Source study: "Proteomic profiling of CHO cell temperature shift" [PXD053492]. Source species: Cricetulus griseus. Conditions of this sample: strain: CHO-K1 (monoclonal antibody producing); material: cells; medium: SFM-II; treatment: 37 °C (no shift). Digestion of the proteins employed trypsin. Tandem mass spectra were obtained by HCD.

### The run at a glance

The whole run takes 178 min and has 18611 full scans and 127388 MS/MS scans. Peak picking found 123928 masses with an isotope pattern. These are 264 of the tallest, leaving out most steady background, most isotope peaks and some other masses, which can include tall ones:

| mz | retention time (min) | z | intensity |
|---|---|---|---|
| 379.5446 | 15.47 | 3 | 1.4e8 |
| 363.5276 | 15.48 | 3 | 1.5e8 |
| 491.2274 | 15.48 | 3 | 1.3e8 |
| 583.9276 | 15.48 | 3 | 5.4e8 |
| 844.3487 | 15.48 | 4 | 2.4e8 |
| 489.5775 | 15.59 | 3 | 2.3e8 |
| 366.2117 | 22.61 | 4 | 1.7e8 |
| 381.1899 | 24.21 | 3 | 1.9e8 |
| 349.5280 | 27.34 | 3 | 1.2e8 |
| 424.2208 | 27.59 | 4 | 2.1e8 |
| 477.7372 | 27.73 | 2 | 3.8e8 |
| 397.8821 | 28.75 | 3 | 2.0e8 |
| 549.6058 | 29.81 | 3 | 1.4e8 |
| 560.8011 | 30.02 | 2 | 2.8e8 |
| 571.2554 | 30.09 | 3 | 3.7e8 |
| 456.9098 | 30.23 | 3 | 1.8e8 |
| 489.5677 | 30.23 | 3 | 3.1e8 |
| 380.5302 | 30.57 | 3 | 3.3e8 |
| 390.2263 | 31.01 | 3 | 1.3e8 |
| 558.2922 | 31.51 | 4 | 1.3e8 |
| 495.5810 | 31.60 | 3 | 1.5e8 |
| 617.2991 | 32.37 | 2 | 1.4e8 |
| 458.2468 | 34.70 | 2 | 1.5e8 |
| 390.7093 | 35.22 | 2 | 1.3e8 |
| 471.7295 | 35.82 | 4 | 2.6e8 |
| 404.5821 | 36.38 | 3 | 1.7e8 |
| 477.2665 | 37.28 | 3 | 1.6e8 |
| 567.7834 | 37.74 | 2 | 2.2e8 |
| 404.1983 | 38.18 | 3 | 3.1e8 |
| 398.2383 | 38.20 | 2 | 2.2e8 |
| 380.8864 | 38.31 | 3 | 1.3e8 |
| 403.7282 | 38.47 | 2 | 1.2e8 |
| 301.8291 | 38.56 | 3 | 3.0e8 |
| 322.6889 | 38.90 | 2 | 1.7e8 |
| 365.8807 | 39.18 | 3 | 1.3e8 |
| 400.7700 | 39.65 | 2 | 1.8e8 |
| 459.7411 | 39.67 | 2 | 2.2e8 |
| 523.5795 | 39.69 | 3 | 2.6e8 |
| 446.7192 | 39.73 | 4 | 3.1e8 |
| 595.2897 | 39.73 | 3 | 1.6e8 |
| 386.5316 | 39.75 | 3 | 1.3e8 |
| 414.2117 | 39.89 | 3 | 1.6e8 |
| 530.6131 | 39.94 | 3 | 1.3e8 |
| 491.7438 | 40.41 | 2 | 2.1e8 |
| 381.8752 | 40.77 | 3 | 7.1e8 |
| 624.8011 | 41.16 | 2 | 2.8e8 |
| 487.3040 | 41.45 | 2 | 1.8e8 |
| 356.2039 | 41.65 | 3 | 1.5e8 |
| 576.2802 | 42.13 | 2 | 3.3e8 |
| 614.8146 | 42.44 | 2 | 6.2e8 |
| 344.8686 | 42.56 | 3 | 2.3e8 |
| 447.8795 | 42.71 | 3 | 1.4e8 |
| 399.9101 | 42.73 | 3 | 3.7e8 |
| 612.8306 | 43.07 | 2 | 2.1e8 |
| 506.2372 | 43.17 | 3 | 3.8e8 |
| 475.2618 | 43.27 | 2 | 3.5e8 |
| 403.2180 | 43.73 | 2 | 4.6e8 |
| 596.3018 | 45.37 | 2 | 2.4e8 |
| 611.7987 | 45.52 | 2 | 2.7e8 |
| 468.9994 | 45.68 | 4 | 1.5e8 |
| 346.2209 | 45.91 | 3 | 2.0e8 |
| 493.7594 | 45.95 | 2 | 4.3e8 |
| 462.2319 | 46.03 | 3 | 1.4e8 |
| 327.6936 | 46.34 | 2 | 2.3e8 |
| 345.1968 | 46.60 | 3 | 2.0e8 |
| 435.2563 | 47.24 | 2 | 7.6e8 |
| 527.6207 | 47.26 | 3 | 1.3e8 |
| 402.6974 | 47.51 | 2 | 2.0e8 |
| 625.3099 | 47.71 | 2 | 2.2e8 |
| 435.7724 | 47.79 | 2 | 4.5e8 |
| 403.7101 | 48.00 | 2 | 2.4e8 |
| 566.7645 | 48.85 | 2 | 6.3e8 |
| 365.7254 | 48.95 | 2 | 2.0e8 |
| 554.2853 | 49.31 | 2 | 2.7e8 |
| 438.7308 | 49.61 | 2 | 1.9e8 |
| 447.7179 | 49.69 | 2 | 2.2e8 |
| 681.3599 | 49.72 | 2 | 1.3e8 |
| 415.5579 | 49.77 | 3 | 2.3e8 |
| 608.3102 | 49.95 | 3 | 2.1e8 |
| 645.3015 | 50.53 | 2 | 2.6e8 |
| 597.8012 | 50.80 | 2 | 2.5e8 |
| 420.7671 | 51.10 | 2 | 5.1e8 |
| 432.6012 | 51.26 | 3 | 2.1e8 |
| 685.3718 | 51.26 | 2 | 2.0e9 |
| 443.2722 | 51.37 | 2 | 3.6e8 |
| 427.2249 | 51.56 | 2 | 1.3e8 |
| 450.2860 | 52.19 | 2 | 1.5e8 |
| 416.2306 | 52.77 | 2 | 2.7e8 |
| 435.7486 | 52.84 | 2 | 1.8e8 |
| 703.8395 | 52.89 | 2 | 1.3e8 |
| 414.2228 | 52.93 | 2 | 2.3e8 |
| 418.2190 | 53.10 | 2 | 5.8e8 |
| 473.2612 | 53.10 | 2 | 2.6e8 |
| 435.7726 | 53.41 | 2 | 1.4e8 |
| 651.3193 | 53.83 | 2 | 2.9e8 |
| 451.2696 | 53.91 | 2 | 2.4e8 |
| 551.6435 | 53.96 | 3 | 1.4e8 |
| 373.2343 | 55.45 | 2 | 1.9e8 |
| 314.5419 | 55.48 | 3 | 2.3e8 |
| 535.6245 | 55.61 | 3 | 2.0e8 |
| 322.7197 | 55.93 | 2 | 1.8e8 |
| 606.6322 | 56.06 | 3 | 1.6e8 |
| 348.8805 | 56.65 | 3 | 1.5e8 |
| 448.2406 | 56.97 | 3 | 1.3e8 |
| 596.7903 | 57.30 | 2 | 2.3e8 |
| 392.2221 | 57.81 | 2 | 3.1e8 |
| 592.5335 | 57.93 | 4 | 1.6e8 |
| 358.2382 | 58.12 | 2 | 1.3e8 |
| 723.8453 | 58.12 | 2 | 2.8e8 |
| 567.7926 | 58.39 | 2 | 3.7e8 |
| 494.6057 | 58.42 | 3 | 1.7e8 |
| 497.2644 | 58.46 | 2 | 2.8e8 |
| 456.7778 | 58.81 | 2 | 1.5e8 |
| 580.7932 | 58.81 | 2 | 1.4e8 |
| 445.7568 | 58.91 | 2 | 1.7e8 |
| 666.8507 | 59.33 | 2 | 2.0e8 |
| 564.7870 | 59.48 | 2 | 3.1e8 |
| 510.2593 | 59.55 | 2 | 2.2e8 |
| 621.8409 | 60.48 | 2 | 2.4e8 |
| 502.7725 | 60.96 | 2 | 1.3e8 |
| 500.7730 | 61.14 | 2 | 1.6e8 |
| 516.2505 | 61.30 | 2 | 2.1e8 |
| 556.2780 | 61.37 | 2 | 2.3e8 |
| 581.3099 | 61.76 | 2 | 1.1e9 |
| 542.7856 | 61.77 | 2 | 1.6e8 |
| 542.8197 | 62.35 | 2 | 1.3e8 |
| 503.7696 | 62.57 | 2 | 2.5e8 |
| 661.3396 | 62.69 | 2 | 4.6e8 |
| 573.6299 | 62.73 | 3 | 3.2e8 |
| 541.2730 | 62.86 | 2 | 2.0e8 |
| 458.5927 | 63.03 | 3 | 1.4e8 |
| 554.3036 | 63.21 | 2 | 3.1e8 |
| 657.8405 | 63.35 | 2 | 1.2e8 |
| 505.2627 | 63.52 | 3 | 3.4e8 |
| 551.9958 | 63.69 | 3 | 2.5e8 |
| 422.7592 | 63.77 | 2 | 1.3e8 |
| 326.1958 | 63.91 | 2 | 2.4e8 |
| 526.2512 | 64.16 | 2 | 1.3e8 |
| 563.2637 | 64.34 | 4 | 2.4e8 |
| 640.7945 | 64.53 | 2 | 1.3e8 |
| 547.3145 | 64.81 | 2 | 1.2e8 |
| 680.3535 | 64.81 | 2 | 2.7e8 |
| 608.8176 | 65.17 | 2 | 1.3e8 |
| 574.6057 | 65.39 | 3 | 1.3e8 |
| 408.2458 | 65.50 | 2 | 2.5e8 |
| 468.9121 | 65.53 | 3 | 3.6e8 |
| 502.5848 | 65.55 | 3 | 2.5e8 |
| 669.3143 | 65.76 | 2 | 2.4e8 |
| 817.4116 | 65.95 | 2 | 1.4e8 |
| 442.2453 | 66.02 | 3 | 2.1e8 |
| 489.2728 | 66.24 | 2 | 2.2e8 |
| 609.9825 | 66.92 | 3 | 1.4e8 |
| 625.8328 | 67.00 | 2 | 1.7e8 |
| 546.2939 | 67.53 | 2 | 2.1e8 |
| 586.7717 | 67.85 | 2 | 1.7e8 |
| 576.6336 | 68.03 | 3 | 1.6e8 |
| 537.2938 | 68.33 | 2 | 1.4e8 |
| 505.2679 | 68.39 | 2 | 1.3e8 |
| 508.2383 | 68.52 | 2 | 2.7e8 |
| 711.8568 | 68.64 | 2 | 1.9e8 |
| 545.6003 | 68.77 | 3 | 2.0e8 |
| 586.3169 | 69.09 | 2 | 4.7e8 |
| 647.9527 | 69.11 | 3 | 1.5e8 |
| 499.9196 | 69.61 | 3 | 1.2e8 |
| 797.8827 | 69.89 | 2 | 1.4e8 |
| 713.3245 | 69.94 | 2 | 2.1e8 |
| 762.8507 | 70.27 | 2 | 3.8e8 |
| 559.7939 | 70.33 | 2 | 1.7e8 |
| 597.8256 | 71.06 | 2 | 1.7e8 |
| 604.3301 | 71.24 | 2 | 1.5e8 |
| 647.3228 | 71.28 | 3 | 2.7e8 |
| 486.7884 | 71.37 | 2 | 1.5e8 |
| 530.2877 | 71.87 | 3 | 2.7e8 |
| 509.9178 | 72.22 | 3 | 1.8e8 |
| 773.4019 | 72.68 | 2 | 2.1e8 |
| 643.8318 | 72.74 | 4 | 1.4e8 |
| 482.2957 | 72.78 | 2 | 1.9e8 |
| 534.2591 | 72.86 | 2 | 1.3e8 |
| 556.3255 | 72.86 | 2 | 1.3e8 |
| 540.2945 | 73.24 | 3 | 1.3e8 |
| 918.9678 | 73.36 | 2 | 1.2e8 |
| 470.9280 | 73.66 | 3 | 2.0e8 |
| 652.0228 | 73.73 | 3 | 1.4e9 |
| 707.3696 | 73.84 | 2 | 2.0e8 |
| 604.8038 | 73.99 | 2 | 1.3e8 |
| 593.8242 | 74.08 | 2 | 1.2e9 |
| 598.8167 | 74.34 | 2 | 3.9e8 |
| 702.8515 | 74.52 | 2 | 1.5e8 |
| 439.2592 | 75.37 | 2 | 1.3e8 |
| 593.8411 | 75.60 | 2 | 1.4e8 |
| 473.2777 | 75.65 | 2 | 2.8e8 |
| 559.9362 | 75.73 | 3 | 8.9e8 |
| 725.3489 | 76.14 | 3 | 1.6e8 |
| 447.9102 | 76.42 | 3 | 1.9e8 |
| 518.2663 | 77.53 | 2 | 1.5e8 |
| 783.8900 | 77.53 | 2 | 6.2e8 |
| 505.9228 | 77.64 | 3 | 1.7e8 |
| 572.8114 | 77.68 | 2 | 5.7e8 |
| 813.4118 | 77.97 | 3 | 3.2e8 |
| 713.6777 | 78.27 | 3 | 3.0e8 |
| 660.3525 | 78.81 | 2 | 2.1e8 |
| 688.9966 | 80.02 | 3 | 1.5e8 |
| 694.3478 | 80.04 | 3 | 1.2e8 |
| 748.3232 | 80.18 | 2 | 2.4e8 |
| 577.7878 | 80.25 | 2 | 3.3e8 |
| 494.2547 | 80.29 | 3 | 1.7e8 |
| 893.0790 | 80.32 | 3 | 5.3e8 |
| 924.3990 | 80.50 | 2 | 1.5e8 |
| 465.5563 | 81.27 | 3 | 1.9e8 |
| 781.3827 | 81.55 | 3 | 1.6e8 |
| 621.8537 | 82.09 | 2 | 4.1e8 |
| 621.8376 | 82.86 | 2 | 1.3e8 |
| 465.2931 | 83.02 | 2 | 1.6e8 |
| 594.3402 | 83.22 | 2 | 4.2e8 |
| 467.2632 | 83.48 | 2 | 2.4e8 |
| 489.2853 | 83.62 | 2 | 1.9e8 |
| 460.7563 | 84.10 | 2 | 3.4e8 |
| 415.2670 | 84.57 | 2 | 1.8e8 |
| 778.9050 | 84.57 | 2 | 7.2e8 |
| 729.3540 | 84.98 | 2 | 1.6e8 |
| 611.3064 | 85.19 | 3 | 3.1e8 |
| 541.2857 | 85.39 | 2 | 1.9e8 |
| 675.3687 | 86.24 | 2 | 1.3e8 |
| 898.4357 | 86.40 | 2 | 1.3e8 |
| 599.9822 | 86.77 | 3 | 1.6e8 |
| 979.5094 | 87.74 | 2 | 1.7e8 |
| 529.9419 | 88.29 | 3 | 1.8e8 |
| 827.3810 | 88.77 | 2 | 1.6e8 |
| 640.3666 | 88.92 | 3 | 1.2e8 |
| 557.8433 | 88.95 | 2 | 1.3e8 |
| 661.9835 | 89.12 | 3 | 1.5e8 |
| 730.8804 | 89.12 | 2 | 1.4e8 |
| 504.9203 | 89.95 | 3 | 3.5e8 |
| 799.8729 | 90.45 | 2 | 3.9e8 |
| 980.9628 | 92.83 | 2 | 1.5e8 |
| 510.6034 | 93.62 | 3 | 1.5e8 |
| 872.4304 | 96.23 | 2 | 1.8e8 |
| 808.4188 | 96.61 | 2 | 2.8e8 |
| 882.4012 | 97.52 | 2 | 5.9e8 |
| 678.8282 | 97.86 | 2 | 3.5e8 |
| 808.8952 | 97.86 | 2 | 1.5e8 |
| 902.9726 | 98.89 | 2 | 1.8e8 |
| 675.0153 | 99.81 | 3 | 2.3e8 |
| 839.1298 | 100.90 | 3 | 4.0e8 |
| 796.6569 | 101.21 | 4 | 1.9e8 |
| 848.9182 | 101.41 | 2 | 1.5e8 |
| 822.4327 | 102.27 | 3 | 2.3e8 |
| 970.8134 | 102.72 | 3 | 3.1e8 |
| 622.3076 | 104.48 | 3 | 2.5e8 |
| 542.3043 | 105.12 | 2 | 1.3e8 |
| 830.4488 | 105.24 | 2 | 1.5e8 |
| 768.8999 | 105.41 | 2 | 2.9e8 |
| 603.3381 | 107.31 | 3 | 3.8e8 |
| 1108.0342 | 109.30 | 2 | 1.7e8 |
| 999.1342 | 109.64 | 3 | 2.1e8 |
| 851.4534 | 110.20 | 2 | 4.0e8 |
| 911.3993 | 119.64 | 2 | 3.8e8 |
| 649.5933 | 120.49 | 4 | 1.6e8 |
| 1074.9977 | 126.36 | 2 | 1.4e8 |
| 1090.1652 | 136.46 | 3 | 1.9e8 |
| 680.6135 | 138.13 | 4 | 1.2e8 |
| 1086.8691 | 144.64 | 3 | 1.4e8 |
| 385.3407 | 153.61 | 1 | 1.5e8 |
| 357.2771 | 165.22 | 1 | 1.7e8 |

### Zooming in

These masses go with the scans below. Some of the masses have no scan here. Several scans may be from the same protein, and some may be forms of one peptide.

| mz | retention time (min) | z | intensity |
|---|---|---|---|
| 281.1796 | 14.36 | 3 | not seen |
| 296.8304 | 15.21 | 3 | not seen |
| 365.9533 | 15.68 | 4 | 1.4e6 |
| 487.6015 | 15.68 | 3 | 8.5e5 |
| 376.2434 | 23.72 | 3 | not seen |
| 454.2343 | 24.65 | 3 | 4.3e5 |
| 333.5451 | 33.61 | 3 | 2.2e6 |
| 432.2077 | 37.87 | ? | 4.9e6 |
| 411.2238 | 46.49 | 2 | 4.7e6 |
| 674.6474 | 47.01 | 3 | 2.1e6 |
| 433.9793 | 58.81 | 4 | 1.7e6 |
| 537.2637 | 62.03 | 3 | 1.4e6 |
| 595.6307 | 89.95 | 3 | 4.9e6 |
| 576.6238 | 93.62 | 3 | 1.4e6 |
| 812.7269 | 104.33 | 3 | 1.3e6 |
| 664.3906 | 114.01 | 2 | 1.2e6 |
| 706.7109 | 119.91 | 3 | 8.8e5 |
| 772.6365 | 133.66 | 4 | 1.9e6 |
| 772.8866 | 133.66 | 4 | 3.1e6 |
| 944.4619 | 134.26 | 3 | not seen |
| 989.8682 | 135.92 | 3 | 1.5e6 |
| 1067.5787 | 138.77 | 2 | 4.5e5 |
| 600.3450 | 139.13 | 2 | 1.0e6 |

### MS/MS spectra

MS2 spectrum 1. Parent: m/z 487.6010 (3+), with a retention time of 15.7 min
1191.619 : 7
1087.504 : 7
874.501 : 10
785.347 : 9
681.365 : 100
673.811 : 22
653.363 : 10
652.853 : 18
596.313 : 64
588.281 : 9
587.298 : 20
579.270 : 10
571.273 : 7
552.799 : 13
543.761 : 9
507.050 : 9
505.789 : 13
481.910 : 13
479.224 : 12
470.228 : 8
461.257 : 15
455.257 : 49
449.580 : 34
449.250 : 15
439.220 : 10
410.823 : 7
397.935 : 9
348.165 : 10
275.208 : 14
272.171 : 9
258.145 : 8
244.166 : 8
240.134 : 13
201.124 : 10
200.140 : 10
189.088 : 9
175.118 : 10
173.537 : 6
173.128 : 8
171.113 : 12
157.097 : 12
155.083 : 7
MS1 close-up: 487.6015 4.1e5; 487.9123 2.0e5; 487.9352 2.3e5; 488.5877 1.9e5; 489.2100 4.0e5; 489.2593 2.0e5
Putative peptide: VGISTENKEVEKK
Match confidence: 99%
Assignments:
275.208  y2
874.501  y7
552.799  y9^2
1191.619  y10
596.313  y10^2
652.853  y11^2
681.365  y12^2
157.097  b2
587.298  b6
240.134  internal-GIS-H2O
258.145  internal-GIS

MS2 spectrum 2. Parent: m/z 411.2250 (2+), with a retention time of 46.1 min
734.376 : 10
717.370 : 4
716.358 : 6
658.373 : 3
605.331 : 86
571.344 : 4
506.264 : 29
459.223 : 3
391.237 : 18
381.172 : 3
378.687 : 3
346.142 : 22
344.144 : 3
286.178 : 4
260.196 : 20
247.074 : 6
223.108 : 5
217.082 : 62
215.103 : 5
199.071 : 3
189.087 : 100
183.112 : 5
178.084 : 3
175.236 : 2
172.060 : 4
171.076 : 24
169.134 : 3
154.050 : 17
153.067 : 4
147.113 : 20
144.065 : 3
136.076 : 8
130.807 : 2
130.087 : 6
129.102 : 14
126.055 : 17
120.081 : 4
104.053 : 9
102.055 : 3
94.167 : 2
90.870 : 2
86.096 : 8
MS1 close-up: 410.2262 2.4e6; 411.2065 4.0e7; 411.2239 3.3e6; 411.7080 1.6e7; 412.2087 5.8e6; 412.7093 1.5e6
Putative peptide: not identified

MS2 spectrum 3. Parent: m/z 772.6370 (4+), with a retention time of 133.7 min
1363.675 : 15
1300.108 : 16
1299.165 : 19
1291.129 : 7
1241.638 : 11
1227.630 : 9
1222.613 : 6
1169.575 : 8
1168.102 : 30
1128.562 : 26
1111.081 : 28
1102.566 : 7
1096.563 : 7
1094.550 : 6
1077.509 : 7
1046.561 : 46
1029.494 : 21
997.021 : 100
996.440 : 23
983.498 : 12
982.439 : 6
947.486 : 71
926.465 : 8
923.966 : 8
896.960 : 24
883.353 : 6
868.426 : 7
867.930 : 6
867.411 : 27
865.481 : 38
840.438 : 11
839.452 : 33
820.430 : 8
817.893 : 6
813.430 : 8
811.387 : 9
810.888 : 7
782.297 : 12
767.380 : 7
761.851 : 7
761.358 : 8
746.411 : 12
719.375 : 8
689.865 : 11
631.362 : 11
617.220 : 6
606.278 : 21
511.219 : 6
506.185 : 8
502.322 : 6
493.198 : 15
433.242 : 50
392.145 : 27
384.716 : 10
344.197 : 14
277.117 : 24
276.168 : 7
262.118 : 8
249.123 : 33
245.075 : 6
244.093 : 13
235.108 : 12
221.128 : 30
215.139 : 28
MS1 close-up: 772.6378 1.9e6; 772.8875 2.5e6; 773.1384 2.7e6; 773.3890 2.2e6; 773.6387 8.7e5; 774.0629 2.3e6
Putative peptide: ITFEDFNEVVTDWILERDPHEEILK
Match confidence: 99%
Assignments:
502.322  y4
631.362  y5
384.716  y6^2
865.481  y7
433.242  y7^2
689.865  y11^2
746.411  y12^2
839.452  y13^2
896.960  y14^2
947.486  y15^2
997.021  y16^2
1046.561  y17^2
1111.081  y18^2
1168.102  y19^2
1241.638  y20^2
1299.165  y21^2
1363.675  y22^2
215.139  b2
606.278  b5
996.440  b8
1102.566  y18-NH3^2
344.197  b3-H2O
1077.509  b9-H2O
221.128  internal-TF-CO
244.093  internal-NE
245.075  internal-ED
249.123  internal-TF
262.118  internal-FN
277.117  internal-FE
392.145  internal-FED
506.185  internal-EDFN
719.375  internal-PHEEIL

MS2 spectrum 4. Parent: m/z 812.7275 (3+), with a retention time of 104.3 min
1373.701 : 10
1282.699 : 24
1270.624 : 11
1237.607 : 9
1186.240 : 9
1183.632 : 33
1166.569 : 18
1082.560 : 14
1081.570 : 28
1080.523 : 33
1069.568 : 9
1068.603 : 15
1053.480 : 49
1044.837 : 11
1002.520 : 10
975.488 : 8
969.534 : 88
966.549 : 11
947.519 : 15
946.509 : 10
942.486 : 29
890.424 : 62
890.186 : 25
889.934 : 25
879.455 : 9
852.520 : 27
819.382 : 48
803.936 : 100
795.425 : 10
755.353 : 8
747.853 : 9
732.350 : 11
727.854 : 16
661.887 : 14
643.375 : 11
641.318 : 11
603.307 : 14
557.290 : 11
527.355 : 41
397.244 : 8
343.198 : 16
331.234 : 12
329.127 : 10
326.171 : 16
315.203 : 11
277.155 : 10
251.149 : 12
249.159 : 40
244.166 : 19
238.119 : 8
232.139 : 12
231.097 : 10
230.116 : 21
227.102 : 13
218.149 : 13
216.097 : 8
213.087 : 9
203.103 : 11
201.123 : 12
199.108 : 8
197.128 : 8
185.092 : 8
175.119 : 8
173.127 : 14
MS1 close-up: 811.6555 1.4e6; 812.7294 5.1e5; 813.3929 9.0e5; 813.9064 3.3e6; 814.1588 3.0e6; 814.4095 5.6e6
Putative peptide: TVTLQGNLDPC[Carbamidomethyl]ALYASEEEIGR
Match confidence: 99%
Assignments:
175.119  y1
232.139  y2
603.307  y5
732.350  y6
819.382  y7
890.424  y8
1053.480  y9
1166.569  y10
1237.607  y11
747.853  y13^2
201.123  b2
942.486  b9
1270.624  b12
397.244  b4-H2O
173.127  a2
326.171  internal-LDP
329.127  internal-PC[Carbamidomethyl]A
343.198  internal-TLQ

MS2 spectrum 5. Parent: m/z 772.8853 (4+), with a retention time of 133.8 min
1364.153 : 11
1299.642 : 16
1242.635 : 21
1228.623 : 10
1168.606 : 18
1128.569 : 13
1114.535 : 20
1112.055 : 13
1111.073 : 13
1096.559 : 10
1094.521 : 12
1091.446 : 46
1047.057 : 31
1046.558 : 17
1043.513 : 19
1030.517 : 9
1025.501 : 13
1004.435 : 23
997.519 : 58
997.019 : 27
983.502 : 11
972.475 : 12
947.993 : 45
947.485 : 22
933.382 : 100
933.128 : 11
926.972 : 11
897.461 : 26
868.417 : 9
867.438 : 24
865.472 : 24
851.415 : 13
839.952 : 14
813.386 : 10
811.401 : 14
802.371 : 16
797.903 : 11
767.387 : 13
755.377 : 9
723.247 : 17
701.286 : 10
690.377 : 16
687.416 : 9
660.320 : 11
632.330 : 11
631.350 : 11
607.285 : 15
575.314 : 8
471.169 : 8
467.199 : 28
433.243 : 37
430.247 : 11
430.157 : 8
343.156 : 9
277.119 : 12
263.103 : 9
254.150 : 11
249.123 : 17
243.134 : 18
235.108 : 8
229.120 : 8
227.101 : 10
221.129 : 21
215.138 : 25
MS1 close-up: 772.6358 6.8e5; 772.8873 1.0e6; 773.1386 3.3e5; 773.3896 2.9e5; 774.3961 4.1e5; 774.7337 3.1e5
Putative peptide: not identified

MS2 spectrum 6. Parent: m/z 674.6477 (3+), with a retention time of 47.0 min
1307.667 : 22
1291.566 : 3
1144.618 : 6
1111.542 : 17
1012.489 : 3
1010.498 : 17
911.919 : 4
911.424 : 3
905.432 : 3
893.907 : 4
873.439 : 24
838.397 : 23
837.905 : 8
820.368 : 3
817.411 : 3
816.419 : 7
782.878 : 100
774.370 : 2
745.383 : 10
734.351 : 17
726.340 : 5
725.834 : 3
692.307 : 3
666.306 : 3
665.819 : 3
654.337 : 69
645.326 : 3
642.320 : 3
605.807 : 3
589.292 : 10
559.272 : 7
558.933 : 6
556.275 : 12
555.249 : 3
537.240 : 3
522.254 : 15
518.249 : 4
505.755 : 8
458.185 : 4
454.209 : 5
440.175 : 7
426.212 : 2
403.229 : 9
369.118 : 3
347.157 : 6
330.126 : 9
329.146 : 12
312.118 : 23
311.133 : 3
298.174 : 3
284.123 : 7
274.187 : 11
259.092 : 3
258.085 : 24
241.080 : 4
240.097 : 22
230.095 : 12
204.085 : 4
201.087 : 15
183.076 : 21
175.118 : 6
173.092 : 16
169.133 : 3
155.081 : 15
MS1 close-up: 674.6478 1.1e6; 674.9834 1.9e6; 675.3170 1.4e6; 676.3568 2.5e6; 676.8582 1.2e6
Putative peptide: EAEQPC[Carbamidomethyl]PVTHGAGVADEVR
Match confidence: 99%
Assignments:
175.118  y1
274.187  y2
403.229  y3
518.249  y4
589.292  y5
745.383  y7
816.419  y8
873.439  y9
1010.498  y10
505.755  y10^2
1111.542  y11
556.275  y11^2
605.807  y12^2
1307.667  y13
654.337  y13^2
734.351  y14^2
782.878  y15^2
911.424  y17^2
201.087  b2
330.126  b3
458.185  b4
645.326  y13-H2O^2
725.834  y14-NH3^2
774.370  y15-NH3^2
837.905  y16-H2O^2
838.397  y16-NH3^2
183.076  b2-H2O
312.118  b3-H2O
440.175  b4-H2O
173.092  a2
298.174  internal-PVT
311.133  internal-AEQ-H2O
329.146  internal-AEQ
454.209  internal-PC[Carbamidomethyl]PV
726.340  y14-NH3^2 M+1
911.919  y17^2 M+1

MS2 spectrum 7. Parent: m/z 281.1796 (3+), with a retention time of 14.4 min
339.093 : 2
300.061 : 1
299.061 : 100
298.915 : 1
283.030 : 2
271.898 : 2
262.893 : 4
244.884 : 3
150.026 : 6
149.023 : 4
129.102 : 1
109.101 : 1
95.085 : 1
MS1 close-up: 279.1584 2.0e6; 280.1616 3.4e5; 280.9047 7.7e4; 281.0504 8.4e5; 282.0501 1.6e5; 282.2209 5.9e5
Putative peptide: no reliable match

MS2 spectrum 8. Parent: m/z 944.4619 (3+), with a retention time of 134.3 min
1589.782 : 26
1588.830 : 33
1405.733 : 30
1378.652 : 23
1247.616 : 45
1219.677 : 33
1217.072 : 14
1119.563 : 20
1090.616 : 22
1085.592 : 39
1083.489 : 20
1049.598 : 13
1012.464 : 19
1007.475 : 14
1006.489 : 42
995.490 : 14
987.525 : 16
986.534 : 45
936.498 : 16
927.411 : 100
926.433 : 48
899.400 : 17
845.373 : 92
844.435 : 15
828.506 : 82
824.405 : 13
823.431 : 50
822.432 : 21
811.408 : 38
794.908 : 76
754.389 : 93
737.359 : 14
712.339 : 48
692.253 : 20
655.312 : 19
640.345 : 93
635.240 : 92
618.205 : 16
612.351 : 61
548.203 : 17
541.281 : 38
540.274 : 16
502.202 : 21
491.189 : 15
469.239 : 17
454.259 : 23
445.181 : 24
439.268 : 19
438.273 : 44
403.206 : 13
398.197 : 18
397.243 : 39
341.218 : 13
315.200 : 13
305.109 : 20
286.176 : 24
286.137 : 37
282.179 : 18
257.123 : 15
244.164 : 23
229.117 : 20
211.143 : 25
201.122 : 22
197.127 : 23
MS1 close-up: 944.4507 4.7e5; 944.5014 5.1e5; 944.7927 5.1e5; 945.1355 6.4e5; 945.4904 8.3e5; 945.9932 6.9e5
Putative peptide: DGHFALEELAQSGYEVVGLDWTVAPK
Match confidence: 90%
Assignments:
244.164  y2
315.200  y3
986.534  y9
1085.592  y10
1012.464  b9
1083.489  b10
397.243  y4-NH3

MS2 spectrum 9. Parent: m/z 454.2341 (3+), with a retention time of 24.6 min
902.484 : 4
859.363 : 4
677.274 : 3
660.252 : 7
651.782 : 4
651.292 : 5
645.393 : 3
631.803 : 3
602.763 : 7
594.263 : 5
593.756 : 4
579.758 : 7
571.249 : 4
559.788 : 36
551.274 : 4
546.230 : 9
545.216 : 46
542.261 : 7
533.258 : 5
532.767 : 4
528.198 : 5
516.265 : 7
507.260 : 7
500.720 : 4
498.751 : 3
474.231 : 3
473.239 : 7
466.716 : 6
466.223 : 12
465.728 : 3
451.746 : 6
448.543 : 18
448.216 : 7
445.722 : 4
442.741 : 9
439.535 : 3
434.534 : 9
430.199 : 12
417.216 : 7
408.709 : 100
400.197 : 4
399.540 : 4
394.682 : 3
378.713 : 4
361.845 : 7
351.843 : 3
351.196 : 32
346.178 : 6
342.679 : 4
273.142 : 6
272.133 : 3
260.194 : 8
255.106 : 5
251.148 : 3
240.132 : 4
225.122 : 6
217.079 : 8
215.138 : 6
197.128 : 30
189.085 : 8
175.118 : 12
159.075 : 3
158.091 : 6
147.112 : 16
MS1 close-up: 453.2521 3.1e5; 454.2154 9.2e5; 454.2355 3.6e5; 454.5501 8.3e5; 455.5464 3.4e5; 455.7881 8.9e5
Putative peptide: ELSEEQKQEIK
Match confidence: 99%
Assignments:
147.112  y1
260.194  y2
645.393  y5
902.484  y7
451.746  y7^2
516.265  y8^2
559.788  y9^2
378.713  y6-NH3^2
442.741  y7-H2O^2
507.260  y8-H2O^2
551.274  y9-NH3^2
225.122  b2-H2O
215.138  a2

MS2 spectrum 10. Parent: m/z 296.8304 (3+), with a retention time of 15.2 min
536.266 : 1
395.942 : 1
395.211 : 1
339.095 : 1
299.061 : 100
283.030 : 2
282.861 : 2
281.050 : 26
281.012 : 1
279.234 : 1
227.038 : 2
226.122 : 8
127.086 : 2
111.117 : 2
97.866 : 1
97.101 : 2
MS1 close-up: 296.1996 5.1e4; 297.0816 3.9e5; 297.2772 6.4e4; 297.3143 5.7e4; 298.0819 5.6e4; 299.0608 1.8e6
Putative peptide: no peptide assigned

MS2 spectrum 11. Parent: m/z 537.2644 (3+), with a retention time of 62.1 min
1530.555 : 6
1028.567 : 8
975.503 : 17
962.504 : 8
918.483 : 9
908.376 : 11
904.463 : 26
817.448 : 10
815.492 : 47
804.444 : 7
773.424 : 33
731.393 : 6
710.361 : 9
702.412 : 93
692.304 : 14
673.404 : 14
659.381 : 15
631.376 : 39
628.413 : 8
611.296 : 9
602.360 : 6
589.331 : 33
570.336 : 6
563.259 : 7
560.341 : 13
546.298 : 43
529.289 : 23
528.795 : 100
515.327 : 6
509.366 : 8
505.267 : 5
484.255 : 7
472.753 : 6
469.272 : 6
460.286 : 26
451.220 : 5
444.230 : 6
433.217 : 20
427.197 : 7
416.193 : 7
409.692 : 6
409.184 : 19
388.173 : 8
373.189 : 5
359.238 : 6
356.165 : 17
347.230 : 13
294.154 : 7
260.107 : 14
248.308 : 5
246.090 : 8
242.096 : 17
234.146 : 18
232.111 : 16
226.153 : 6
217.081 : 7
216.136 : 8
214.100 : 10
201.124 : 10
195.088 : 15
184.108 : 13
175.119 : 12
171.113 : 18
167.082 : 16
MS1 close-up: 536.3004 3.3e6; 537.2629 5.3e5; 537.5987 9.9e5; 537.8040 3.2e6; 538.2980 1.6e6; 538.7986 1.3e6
Putative peptide: GHVDPGETDLETALR
Match confidence: 99%
Assignments:
175.119  y1
359.238  y3
460.286  y4
589.331  y5
702.412  y6
817.448  y7
918.483  y8
195.088  b2
294.154  b3
409.184  b4
563.259  b6
692.304  b7
908.376  b9
388.173  b8-H2O^2
Looks chimeric with: QMIAANVLSK [z=2] - y2 234.146, b2 260.107, y3 347.230, b3 373.189, b4 444.230, y5 560.341, y6 631.376

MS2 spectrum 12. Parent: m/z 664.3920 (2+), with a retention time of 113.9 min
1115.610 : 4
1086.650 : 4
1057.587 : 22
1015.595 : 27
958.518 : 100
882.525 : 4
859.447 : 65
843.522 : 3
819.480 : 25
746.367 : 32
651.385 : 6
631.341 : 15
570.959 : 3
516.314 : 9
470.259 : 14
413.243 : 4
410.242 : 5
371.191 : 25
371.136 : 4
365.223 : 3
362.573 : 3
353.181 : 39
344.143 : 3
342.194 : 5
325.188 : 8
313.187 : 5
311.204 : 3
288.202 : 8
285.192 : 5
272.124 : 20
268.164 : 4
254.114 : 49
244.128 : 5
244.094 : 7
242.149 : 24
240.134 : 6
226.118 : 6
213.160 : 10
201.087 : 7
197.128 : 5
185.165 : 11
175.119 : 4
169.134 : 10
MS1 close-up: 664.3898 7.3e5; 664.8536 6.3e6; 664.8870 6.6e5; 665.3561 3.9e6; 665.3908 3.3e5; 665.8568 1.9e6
Putative peptide: AGLAPVPMIIFAK
Match confidence: 90%
Assignments:
365.223  y3
819.480  y7
1015.595  y9
1086.650  y10
242.149  b3
313.187  b4
410.242  b5
285.192  a4

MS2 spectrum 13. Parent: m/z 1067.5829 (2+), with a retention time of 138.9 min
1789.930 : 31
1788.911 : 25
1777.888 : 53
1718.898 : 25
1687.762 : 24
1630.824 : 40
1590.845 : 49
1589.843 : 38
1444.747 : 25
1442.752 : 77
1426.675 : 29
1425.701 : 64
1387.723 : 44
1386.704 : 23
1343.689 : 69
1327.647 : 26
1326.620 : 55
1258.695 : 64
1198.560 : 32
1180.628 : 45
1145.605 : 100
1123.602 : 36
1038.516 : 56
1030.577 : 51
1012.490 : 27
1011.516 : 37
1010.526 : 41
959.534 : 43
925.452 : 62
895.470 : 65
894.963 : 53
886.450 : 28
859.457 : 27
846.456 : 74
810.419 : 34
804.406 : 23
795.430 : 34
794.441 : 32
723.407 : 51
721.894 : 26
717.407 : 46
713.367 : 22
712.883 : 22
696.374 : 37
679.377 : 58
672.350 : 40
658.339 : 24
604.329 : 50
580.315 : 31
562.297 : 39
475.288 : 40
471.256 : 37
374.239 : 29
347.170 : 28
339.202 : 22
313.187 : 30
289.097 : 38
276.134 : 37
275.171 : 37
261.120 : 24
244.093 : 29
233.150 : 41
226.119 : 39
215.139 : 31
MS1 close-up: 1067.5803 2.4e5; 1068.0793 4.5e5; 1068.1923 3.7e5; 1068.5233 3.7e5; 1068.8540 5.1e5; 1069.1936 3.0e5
Putative peptide: LRDPAAVASELGYVFQAITL
Match confidence: 99%
Assignments:
233.150  y2
723.407  b7
794.441  b8
1010.526  b10
1123.602  b11
1180.628  b12
1343.689  b13
672.350  b13^2
1442.752  b14
721.894  b14^2
1589.843  b15
795.430  b15^2
859.457  b16^2
1788.911  b17
894.963  b17^2
215.139  y2-H2O
712.883  b14-H2O^2
713.367  b14-NH3^2
886.450  b17-NH3^2
313.187  internal-QAI
339.202  internal-PAAV
347.170  internal-FQA
895.470  b17^2 M+1
1590.845  b15 M+1

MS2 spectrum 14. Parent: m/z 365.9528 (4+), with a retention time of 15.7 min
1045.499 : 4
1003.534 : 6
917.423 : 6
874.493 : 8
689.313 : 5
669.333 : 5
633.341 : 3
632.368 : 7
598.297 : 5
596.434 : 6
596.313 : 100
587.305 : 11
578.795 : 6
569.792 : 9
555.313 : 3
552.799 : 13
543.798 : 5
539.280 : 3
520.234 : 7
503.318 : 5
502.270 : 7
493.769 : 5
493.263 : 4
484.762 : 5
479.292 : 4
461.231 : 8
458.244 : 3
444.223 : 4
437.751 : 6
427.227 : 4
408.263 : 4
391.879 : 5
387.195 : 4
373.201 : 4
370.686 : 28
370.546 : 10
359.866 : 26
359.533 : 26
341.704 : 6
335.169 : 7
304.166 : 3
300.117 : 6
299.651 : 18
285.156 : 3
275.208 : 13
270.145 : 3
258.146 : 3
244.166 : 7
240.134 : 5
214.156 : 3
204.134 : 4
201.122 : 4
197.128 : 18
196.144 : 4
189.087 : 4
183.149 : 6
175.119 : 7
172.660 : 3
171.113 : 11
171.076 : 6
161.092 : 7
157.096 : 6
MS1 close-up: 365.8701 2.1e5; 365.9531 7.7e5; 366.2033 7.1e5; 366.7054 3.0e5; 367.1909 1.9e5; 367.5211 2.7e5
The same neutral mass as scan 1, at another charge and at about the same time. Shared peaks include scan 1's b2, b6, y2, y7, y9^2 and y10^2.
Putative peptide: VGISTENKEVEKK
Match confidence: 99%
Assignments:
275.208  y2
503.318  y4
632.368  y5
874.493  y7
437.751  y7^2
1003.534  y8
502.270  y8^2
552.799  y9^2
596.313  y10^2
157.096  b2
587.305  b6
493.263  y8-H2O^2
493.769  y8-NH3^2
543.798  y9-H2O^2
240.134  internal-GIS-H2O
258.146  internal-GIS

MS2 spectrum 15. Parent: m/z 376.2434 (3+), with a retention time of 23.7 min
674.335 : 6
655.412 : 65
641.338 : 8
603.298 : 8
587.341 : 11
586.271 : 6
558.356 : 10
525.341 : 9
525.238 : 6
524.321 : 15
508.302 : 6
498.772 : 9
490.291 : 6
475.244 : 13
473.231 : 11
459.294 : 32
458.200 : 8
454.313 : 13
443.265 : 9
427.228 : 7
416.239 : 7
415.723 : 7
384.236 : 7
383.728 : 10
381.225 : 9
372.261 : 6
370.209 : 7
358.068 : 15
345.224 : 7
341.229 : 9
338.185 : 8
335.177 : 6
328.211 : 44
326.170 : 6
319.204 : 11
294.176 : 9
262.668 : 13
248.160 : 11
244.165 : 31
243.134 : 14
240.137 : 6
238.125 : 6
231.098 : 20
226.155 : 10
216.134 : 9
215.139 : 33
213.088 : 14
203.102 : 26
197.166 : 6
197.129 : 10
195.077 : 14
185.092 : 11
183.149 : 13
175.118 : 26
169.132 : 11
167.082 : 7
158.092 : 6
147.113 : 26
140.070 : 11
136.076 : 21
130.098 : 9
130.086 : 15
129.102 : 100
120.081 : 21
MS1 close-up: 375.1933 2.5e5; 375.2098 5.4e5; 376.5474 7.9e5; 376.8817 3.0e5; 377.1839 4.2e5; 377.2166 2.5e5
Putative peptide: KLAVKPIETK
Match confidence: 90%
Assignments:
147.113  y1
248.160  y2
490.291  y4
587.341  y5
294.176  y5^2
443.265  y8^2
129.102  y1-H2O
130.086  y1-NH3

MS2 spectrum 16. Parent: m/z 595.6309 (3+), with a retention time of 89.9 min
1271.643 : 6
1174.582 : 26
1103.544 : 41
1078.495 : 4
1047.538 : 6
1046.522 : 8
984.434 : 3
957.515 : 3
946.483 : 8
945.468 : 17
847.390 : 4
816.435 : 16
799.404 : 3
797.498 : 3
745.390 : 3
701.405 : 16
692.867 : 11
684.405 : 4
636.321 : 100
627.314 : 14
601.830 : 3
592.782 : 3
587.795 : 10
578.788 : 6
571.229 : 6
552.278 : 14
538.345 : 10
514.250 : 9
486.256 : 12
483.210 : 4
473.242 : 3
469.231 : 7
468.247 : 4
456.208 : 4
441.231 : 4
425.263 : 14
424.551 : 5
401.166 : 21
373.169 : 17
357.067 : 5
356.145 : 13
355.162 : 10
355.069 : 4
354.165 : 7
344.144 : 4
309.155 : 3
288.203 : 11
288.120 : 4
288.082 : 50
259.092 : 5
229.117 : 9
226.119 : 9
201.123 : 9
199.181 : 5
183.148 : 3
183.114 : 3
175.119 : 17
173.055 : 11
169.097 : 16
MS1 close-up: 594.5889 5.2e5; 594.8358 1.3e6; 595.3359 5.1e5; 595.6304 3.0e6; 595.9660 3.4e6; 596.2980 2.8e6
Putative peptide: GDDLLPAGTEDYIHIR
Match confidence: 99%
Assignments:
175.119  y1
288.203  y2
425.263  y3
538.345  y4
701.405  y5
816.435  y6
473.242  y7^2
1046.522  y8
1103.544  y9
552.278  y9^2
1174.582  y10
587.795  y10^2
1271.643  y11
636.321  y11^2
692.867  y12^2
173.055  b2
288.082  b3
401.166  b4
514.250  b5
799.404  y6-NH3
578.788  y10-H2O^2
627.314  y11-H2O^2
373.169  a4
486.256  a5
169.097  internal-PA
201.123  internal-DL-CO
226.119  internal-PAG
229.117  internal-DL
288.120  internal-GTE
344.144  internal-DDL
456.208  internal-PAGTE

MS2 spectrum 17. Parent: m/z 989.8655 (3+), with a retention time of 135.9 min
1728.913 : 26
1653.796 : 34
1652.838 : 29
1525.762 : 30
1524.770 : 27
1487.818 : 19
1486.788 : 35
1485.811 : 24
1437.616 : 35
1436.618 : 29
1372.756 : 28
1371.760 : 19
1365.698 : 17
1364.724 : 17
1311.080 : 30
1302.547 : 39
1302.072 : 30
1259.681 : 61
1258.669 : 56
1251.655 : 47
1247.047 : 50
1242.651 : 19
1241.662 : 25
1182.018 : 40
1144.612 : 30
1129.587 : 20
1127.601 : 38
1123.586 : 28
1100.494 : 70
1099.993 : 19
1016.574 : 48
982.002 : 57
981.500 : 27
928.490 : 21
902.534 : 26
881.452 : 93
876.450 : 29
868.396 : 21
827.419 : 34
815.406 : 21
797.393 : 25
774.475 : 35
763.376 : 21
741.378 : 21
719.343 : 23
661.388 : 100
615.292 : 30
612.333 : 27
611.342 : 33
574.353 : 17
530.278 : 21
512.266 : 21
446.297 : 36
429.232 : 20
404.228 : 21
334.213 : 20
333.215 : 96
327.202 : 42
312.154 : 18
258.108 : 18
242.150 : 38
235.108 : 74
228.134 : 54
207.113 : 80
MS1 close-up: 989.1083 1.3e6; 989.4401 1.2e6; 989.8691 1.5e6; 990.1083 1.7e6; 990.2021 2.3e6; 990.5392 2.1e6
Putative peptide: SILDTVGELQAIELNLNQNQISQISVK
Match confidence: 99%
Assignments:
333.215  y3
446.297  y4
574.353  y5
661.388  y6
774.475  y7
902.534  y8
1016.574  y9
1144.612  y10
1258.669  y11
1371.760  y12
1485.811  y13
429.232  b4
530.278  b5
815.406  b8
928.490  b9
1127.601  b11
1241.662  y11-NH3
512.266  b5-H2O
611.342  b6-H2O
797.393  b8-H2O
1259.681  y11 M+1
1372.756  y12 M+1

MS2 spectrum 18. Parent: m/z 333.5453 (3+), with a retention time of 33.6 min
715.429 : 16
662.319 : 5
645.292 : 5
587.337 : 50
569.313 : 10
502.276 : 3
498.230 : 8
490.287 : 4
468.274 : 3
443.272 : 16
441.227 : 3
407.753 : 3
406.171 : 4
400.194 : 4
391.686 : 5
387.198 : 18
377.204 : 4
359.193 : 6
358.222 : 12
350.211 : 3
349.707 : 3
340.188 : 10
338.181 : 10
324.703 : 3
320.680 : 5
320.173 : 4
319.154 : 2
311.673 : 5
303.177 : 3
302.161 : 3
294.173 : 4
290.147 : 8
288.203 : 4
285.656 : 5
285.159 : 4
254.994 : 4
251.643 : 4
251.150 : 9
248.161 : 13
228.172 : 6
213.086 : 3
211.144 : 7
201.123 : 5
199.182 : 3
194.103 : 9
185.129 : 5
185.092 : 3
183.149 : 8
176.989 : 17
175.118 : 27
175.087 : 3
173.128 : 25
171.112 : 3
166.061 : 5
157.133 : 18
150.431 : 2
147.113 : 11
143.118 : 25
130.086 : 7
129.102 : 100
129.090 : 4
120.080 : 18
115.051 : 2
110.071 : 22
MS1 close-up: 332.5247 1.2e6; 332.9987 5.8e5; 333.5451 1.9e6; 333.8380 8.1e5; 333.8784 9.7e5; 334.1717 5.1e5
Compared with scan 15, this peptide measures about 128.09 Da lighter. Recurring here: scan 15's y1, y2, y4, y5, y5^2 and y8^2.
Putative peptide: LAVKPIETK
Match confidence: 99%
Assignments:
147.113  y1
248.161  y2
377.204  y3
490.287  y4
587.337  y5
294.173  y5^2
715.429  y6
358.222  y6^2
407.753  y7^2
443.272  y8^2
185.129  b2
129.102  y1-H2O
130.086  y1-NH3
359.193  y3-H2O
285.656  y5-NH3^2
349.707  y6-NH3^2
157.133  a2
340.188  internal-PIE

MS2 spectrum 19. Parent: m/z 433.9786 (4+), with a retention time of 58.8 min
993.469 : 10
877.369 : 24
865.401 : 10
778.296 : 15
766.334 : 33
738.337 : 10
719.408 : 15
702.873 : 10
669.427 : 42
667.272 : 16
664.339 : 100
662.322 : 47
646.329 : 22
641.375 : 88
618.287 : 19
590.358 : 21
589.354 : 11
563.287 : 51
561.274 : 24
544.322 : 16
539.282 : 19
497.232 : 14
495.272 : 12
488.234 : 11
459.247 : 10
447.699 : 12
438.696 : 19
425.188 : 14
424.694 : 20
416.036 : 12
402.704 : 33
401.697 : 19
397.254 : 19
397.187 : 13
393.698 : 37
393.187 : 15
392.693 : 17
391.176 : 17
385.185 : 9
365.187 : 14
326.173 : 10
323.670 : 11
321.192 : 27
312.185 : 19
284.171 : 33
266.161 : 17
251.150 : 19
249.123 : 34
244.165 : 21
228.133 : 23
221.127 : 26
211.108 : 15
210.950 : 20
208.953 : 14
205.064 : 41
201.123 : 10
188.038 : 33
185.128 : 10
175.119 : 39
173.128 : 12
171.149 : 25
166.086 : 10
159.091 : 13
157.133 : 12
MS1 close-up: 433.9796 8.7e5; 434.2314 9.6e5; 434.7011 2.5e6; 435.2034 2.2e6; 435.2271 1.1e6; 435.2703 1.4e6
Putative peptide: VQTSDHPEVVPFLHK
Match confidence: 99%
Assignments:
284.171  y2
397.254  y3
544.322  y4
641.375  y5
321.192  y5^2
702.873  y12^2
228.133  b2
447.699  b8^2
993.469  b9
497.232  b9^2
266.161  y2-H2O
211.108  b2-NH3
877.369  b8-NH3
438.696  b8-H2O^2
488.234  b9-H2O^2
326.173  internal-PEV
495.272  internal-PFLH

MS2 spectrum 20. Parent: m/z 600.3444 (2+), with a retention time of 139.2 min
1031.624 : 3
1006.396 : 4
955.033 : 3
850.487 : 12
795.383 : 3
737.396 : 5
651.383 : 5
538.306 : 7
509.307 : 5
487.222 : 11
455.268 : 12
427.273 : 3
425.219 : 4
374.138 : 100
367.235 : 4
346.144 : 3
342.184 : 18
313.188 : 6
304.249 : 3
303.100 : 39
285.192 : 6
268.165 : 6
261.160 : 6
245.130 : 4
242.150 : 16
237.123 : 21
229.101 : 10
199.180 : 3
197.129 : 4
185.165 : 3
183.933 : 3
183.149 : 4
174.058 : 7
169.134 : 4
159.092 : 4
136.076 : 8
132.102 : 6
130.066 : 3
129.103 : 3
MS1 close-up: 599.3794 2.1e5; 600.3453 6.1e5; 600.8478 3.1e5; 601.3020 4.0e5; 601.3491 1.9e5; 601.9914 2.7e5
Relative to scan 12, the neutral mass is about 128.10 Da lighter. Recurring here: that scan's b3 and b4. Moved by the same mass: scan 12's y3 to 237.123 (y2 here).
Putative peptide: AGLAPVPMIIFA
Match confidence: 99%
Assignments:
237.123  y2
242.150  b3
313.188  b4
509.307  b6
737.396  b8
850.487  b9
285.192  a4

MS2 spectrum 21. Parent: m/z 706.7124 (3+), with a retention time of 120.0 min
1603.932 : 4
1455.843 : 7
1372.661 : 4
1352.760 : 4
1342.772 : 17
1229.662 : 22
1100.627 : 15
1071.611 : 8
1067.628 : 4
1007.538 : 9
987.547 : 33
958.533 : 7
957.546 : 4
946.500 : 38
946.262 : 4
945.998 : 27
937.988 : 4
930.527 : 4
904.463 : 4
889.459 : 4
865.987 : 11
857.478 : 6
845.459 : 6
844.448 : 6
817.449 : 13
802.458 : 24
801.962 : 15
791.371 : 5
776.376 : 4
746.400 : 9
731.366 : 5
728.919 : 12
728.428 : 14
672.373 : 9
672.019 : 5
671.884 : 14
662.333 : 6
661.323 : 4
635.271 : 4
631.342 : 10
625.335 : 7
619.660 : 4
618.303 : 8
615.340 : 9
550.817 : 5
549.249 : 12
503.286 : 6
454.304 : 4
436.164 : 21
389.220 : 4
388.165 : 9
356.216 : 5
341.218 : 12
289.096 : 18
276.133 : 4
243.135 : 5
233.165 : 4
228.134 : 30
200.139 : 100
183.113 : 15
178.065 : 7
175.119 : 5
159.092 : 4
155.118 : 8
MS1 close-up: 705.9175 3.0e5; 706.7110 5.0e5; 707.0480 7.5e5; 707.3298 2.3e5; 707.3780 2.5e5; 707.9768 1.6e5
Putative peptide: NIC[Carbamidomethyl]QFLIEIGLAKDDQLK
Match confidence: 99%
Assignments:
503.286  y4
618.303  y5
746.400  y6
817.449  y7
930.527  y8
987.547  y9
1100.627  y10
550.817  y10^2
1229.662  y11
615.340  y11^2
1342.772  y12
671.884  y12^2
1455.843  y13
728.428  y13^2
801.962  y14^2
865.987  y15^2
945.998  y16^2
228.134  b2
388.165  b3
776.376  b6
889.459  b7
243.135  y4-H2O^2
857.478  y15-NH3^2
200.139  a2
276.133  internal-QF
289.096  internal-C[Carbamidomethyl]Q
356.216  internal-LIE
389.220  internal-QFL
436.164  internal-C[Carbamidomethyl]QF
549.249  internal-IC[Carbamidomethyl]QF
802.458  y14^2 M+1
946.500  y16^2 M+1
Looks chimeric with: LNIIIIAEGAIDR [z=2] - y1 175.119, b3 341.218, b4 454.304, y7 731.366, y8 844.448

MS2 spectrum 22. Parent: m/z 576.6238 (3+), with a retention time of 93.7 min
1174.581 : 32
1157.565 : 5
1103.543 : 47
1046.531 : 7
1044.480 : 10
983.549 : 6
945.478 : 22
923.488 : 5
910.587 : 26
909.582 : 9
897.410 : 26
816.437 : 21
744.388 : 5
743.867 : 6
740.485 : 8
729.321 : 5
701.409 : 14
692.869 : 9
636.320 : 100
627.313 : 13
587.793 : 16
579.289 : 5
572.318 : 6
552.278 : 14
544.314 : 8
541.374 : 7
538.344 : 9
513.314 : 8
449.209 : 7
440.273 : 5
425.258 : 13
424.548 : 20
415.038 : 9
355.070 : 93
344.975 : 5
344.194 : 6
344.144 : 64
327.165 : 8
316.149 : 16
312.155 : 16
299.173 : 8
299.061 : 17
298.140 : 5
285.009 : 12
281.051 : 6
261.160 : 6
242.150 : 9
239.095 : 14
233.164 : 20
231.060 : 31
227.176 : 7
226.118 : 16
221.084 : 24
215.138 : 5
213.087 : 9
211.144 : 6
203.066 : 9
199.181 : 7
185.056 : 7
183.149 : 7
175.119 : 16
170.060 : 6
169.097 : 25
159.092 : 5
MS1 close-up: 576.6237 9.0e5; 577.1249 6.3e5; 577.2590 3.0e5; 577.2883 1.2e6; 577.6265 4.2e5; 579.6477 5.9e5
Compared with scan 16, this peptide measures about 57.02 Da lighter. Shared peaks include that scan's y6, y8, y9, y9^2, y10, y10^2, y11^2 and y12^2. Shifted by that mass: scan 16's b3 to 231.060 (b2 here), b4 to 344.144 (b3 here).
Putative peptide: DDLLPAGTEDYIHIR
Match confidence: 99%
Assignments:
175.119  y1
425.258  y3
538.344  y4
701.409  y5
816.437  y6
945.478  y7
1046.531  y8
1103.543  y9
552.278  y9^2
1174.581  y10
587.793  y10^2
636.320  y11^2
692.869  y12^2
231.060  b2
344.144  b3
261.160  y4-NH3^2
1157.565  y10-NH3
579.289  y10-NH3^2
627.313  y11-H2O^2
203.066  a2
316.149  a3
169.097  internal-PA
183.149  internal-LP-CO
199.181  internal-LL-CO
211.144  internal-LP
226.118  internal-PAG
227.176  internal-LL
327.165  internal-PAGT

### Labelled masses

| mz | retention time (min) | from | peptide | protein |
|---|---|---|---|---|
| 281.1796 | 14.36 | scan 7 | unlabelled | - |
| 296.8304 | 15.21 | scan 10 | unlabelled | - |
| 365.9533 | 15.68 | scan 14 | VGISTENKEVEKK | Proteasome activator subunit 3 interacting protein 1 (A0A8C2MC18) |
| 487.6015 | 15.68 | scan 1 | VGISTENKEVEKK | Proteasome activator subunit 3 interacting protein 1 (A0A8C2MC18) |
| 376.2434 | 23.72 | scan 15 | KLAVKPIETK | Proteasome activator subunit 3 interacting protein 1 (A0A8C2MC18) |
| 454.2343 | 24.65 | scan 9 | ELSEEQKQEIK | Cetn3 |
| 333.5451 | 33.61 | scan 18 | LAVKPIETK | Proteasome activator subunit 3 interacting protein 1 (A0A8C2MC18) |
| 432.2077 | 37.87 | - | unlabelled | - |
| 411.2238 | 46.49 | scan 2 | unlabelled | - |
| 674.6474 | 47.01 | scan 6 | EAEQPC[Carbamidomethyl]PVTHGAGVADEVR | Ogfr |
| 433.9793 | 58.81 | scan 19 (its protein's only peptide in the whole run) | VQTSDHPEVVPFLHK | Daxx (rests on one peptide) |
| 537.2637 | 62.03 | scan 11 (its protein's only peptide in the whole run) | GHVDPGETDLETALR | Nudt2 (rests on one peptide) |
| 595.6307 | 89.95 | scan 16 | GDDLLPAGTEDYIHIR | Eif1 |
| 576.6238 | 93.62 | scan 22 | DDLLPAGTEDYIHIR | Eif1 |
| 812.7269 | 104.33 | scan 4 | TVTLQGNLDPC[Carbamidomethyl]ALYASEEEIGR | Urod |
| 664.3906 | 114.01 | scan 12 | AGLAPVPMIIFAK | Urod |
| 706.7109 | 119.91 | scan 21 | NIC[Carbamidomethyl]QFLIEIGLAKDDQLK | Eif1 |
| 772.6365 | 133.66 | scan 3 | ITFEDFNEVVTDWILERDPHEEILK | Cetn3 |
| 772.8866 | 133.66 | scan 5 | unlabelled | - |
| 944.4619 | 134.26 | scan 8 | DGHFALEELAQSGYEVVGLDWTVAPK | Urod |
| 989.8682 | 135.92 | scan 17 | SILDTVGELQAIELNLNQNQISQISVK | Lrrc57 |
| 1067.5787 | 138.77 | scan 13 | LRDPAAVASELGYVFQAITL | Urod |
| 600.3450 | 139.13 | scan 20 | AGLAPVPMIIFA | Urod |

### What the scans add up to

- Scans 1, 14, 15 and 18: 3 peptides of Proteasome activator subunit 3 interacting protein 1 (A0A8C2MC18). These scans cover residues 125-146 of its 256 residues.
- Scans 3 and 9: 2 peptides of Centrin-3 (Cetn3, G3HL74). These scans cover residues 21-31 and 81-105 of its 167 residues.
- Scans 4, 8, 12, 13 and 20: 5 peptides of Uroporphyrinogen decarboxylase (Urod, G3GYQ9). These scans cover residues 121-140, 251-289 and 298-319 of its 367 residues.
- Scans 16, 21 and 22: 3 peptides of Eukaryotic translation initiation factor 1 (Eif1, G3HLU5). These scans cover residues 19-34 and 92-109 of its 113 residues.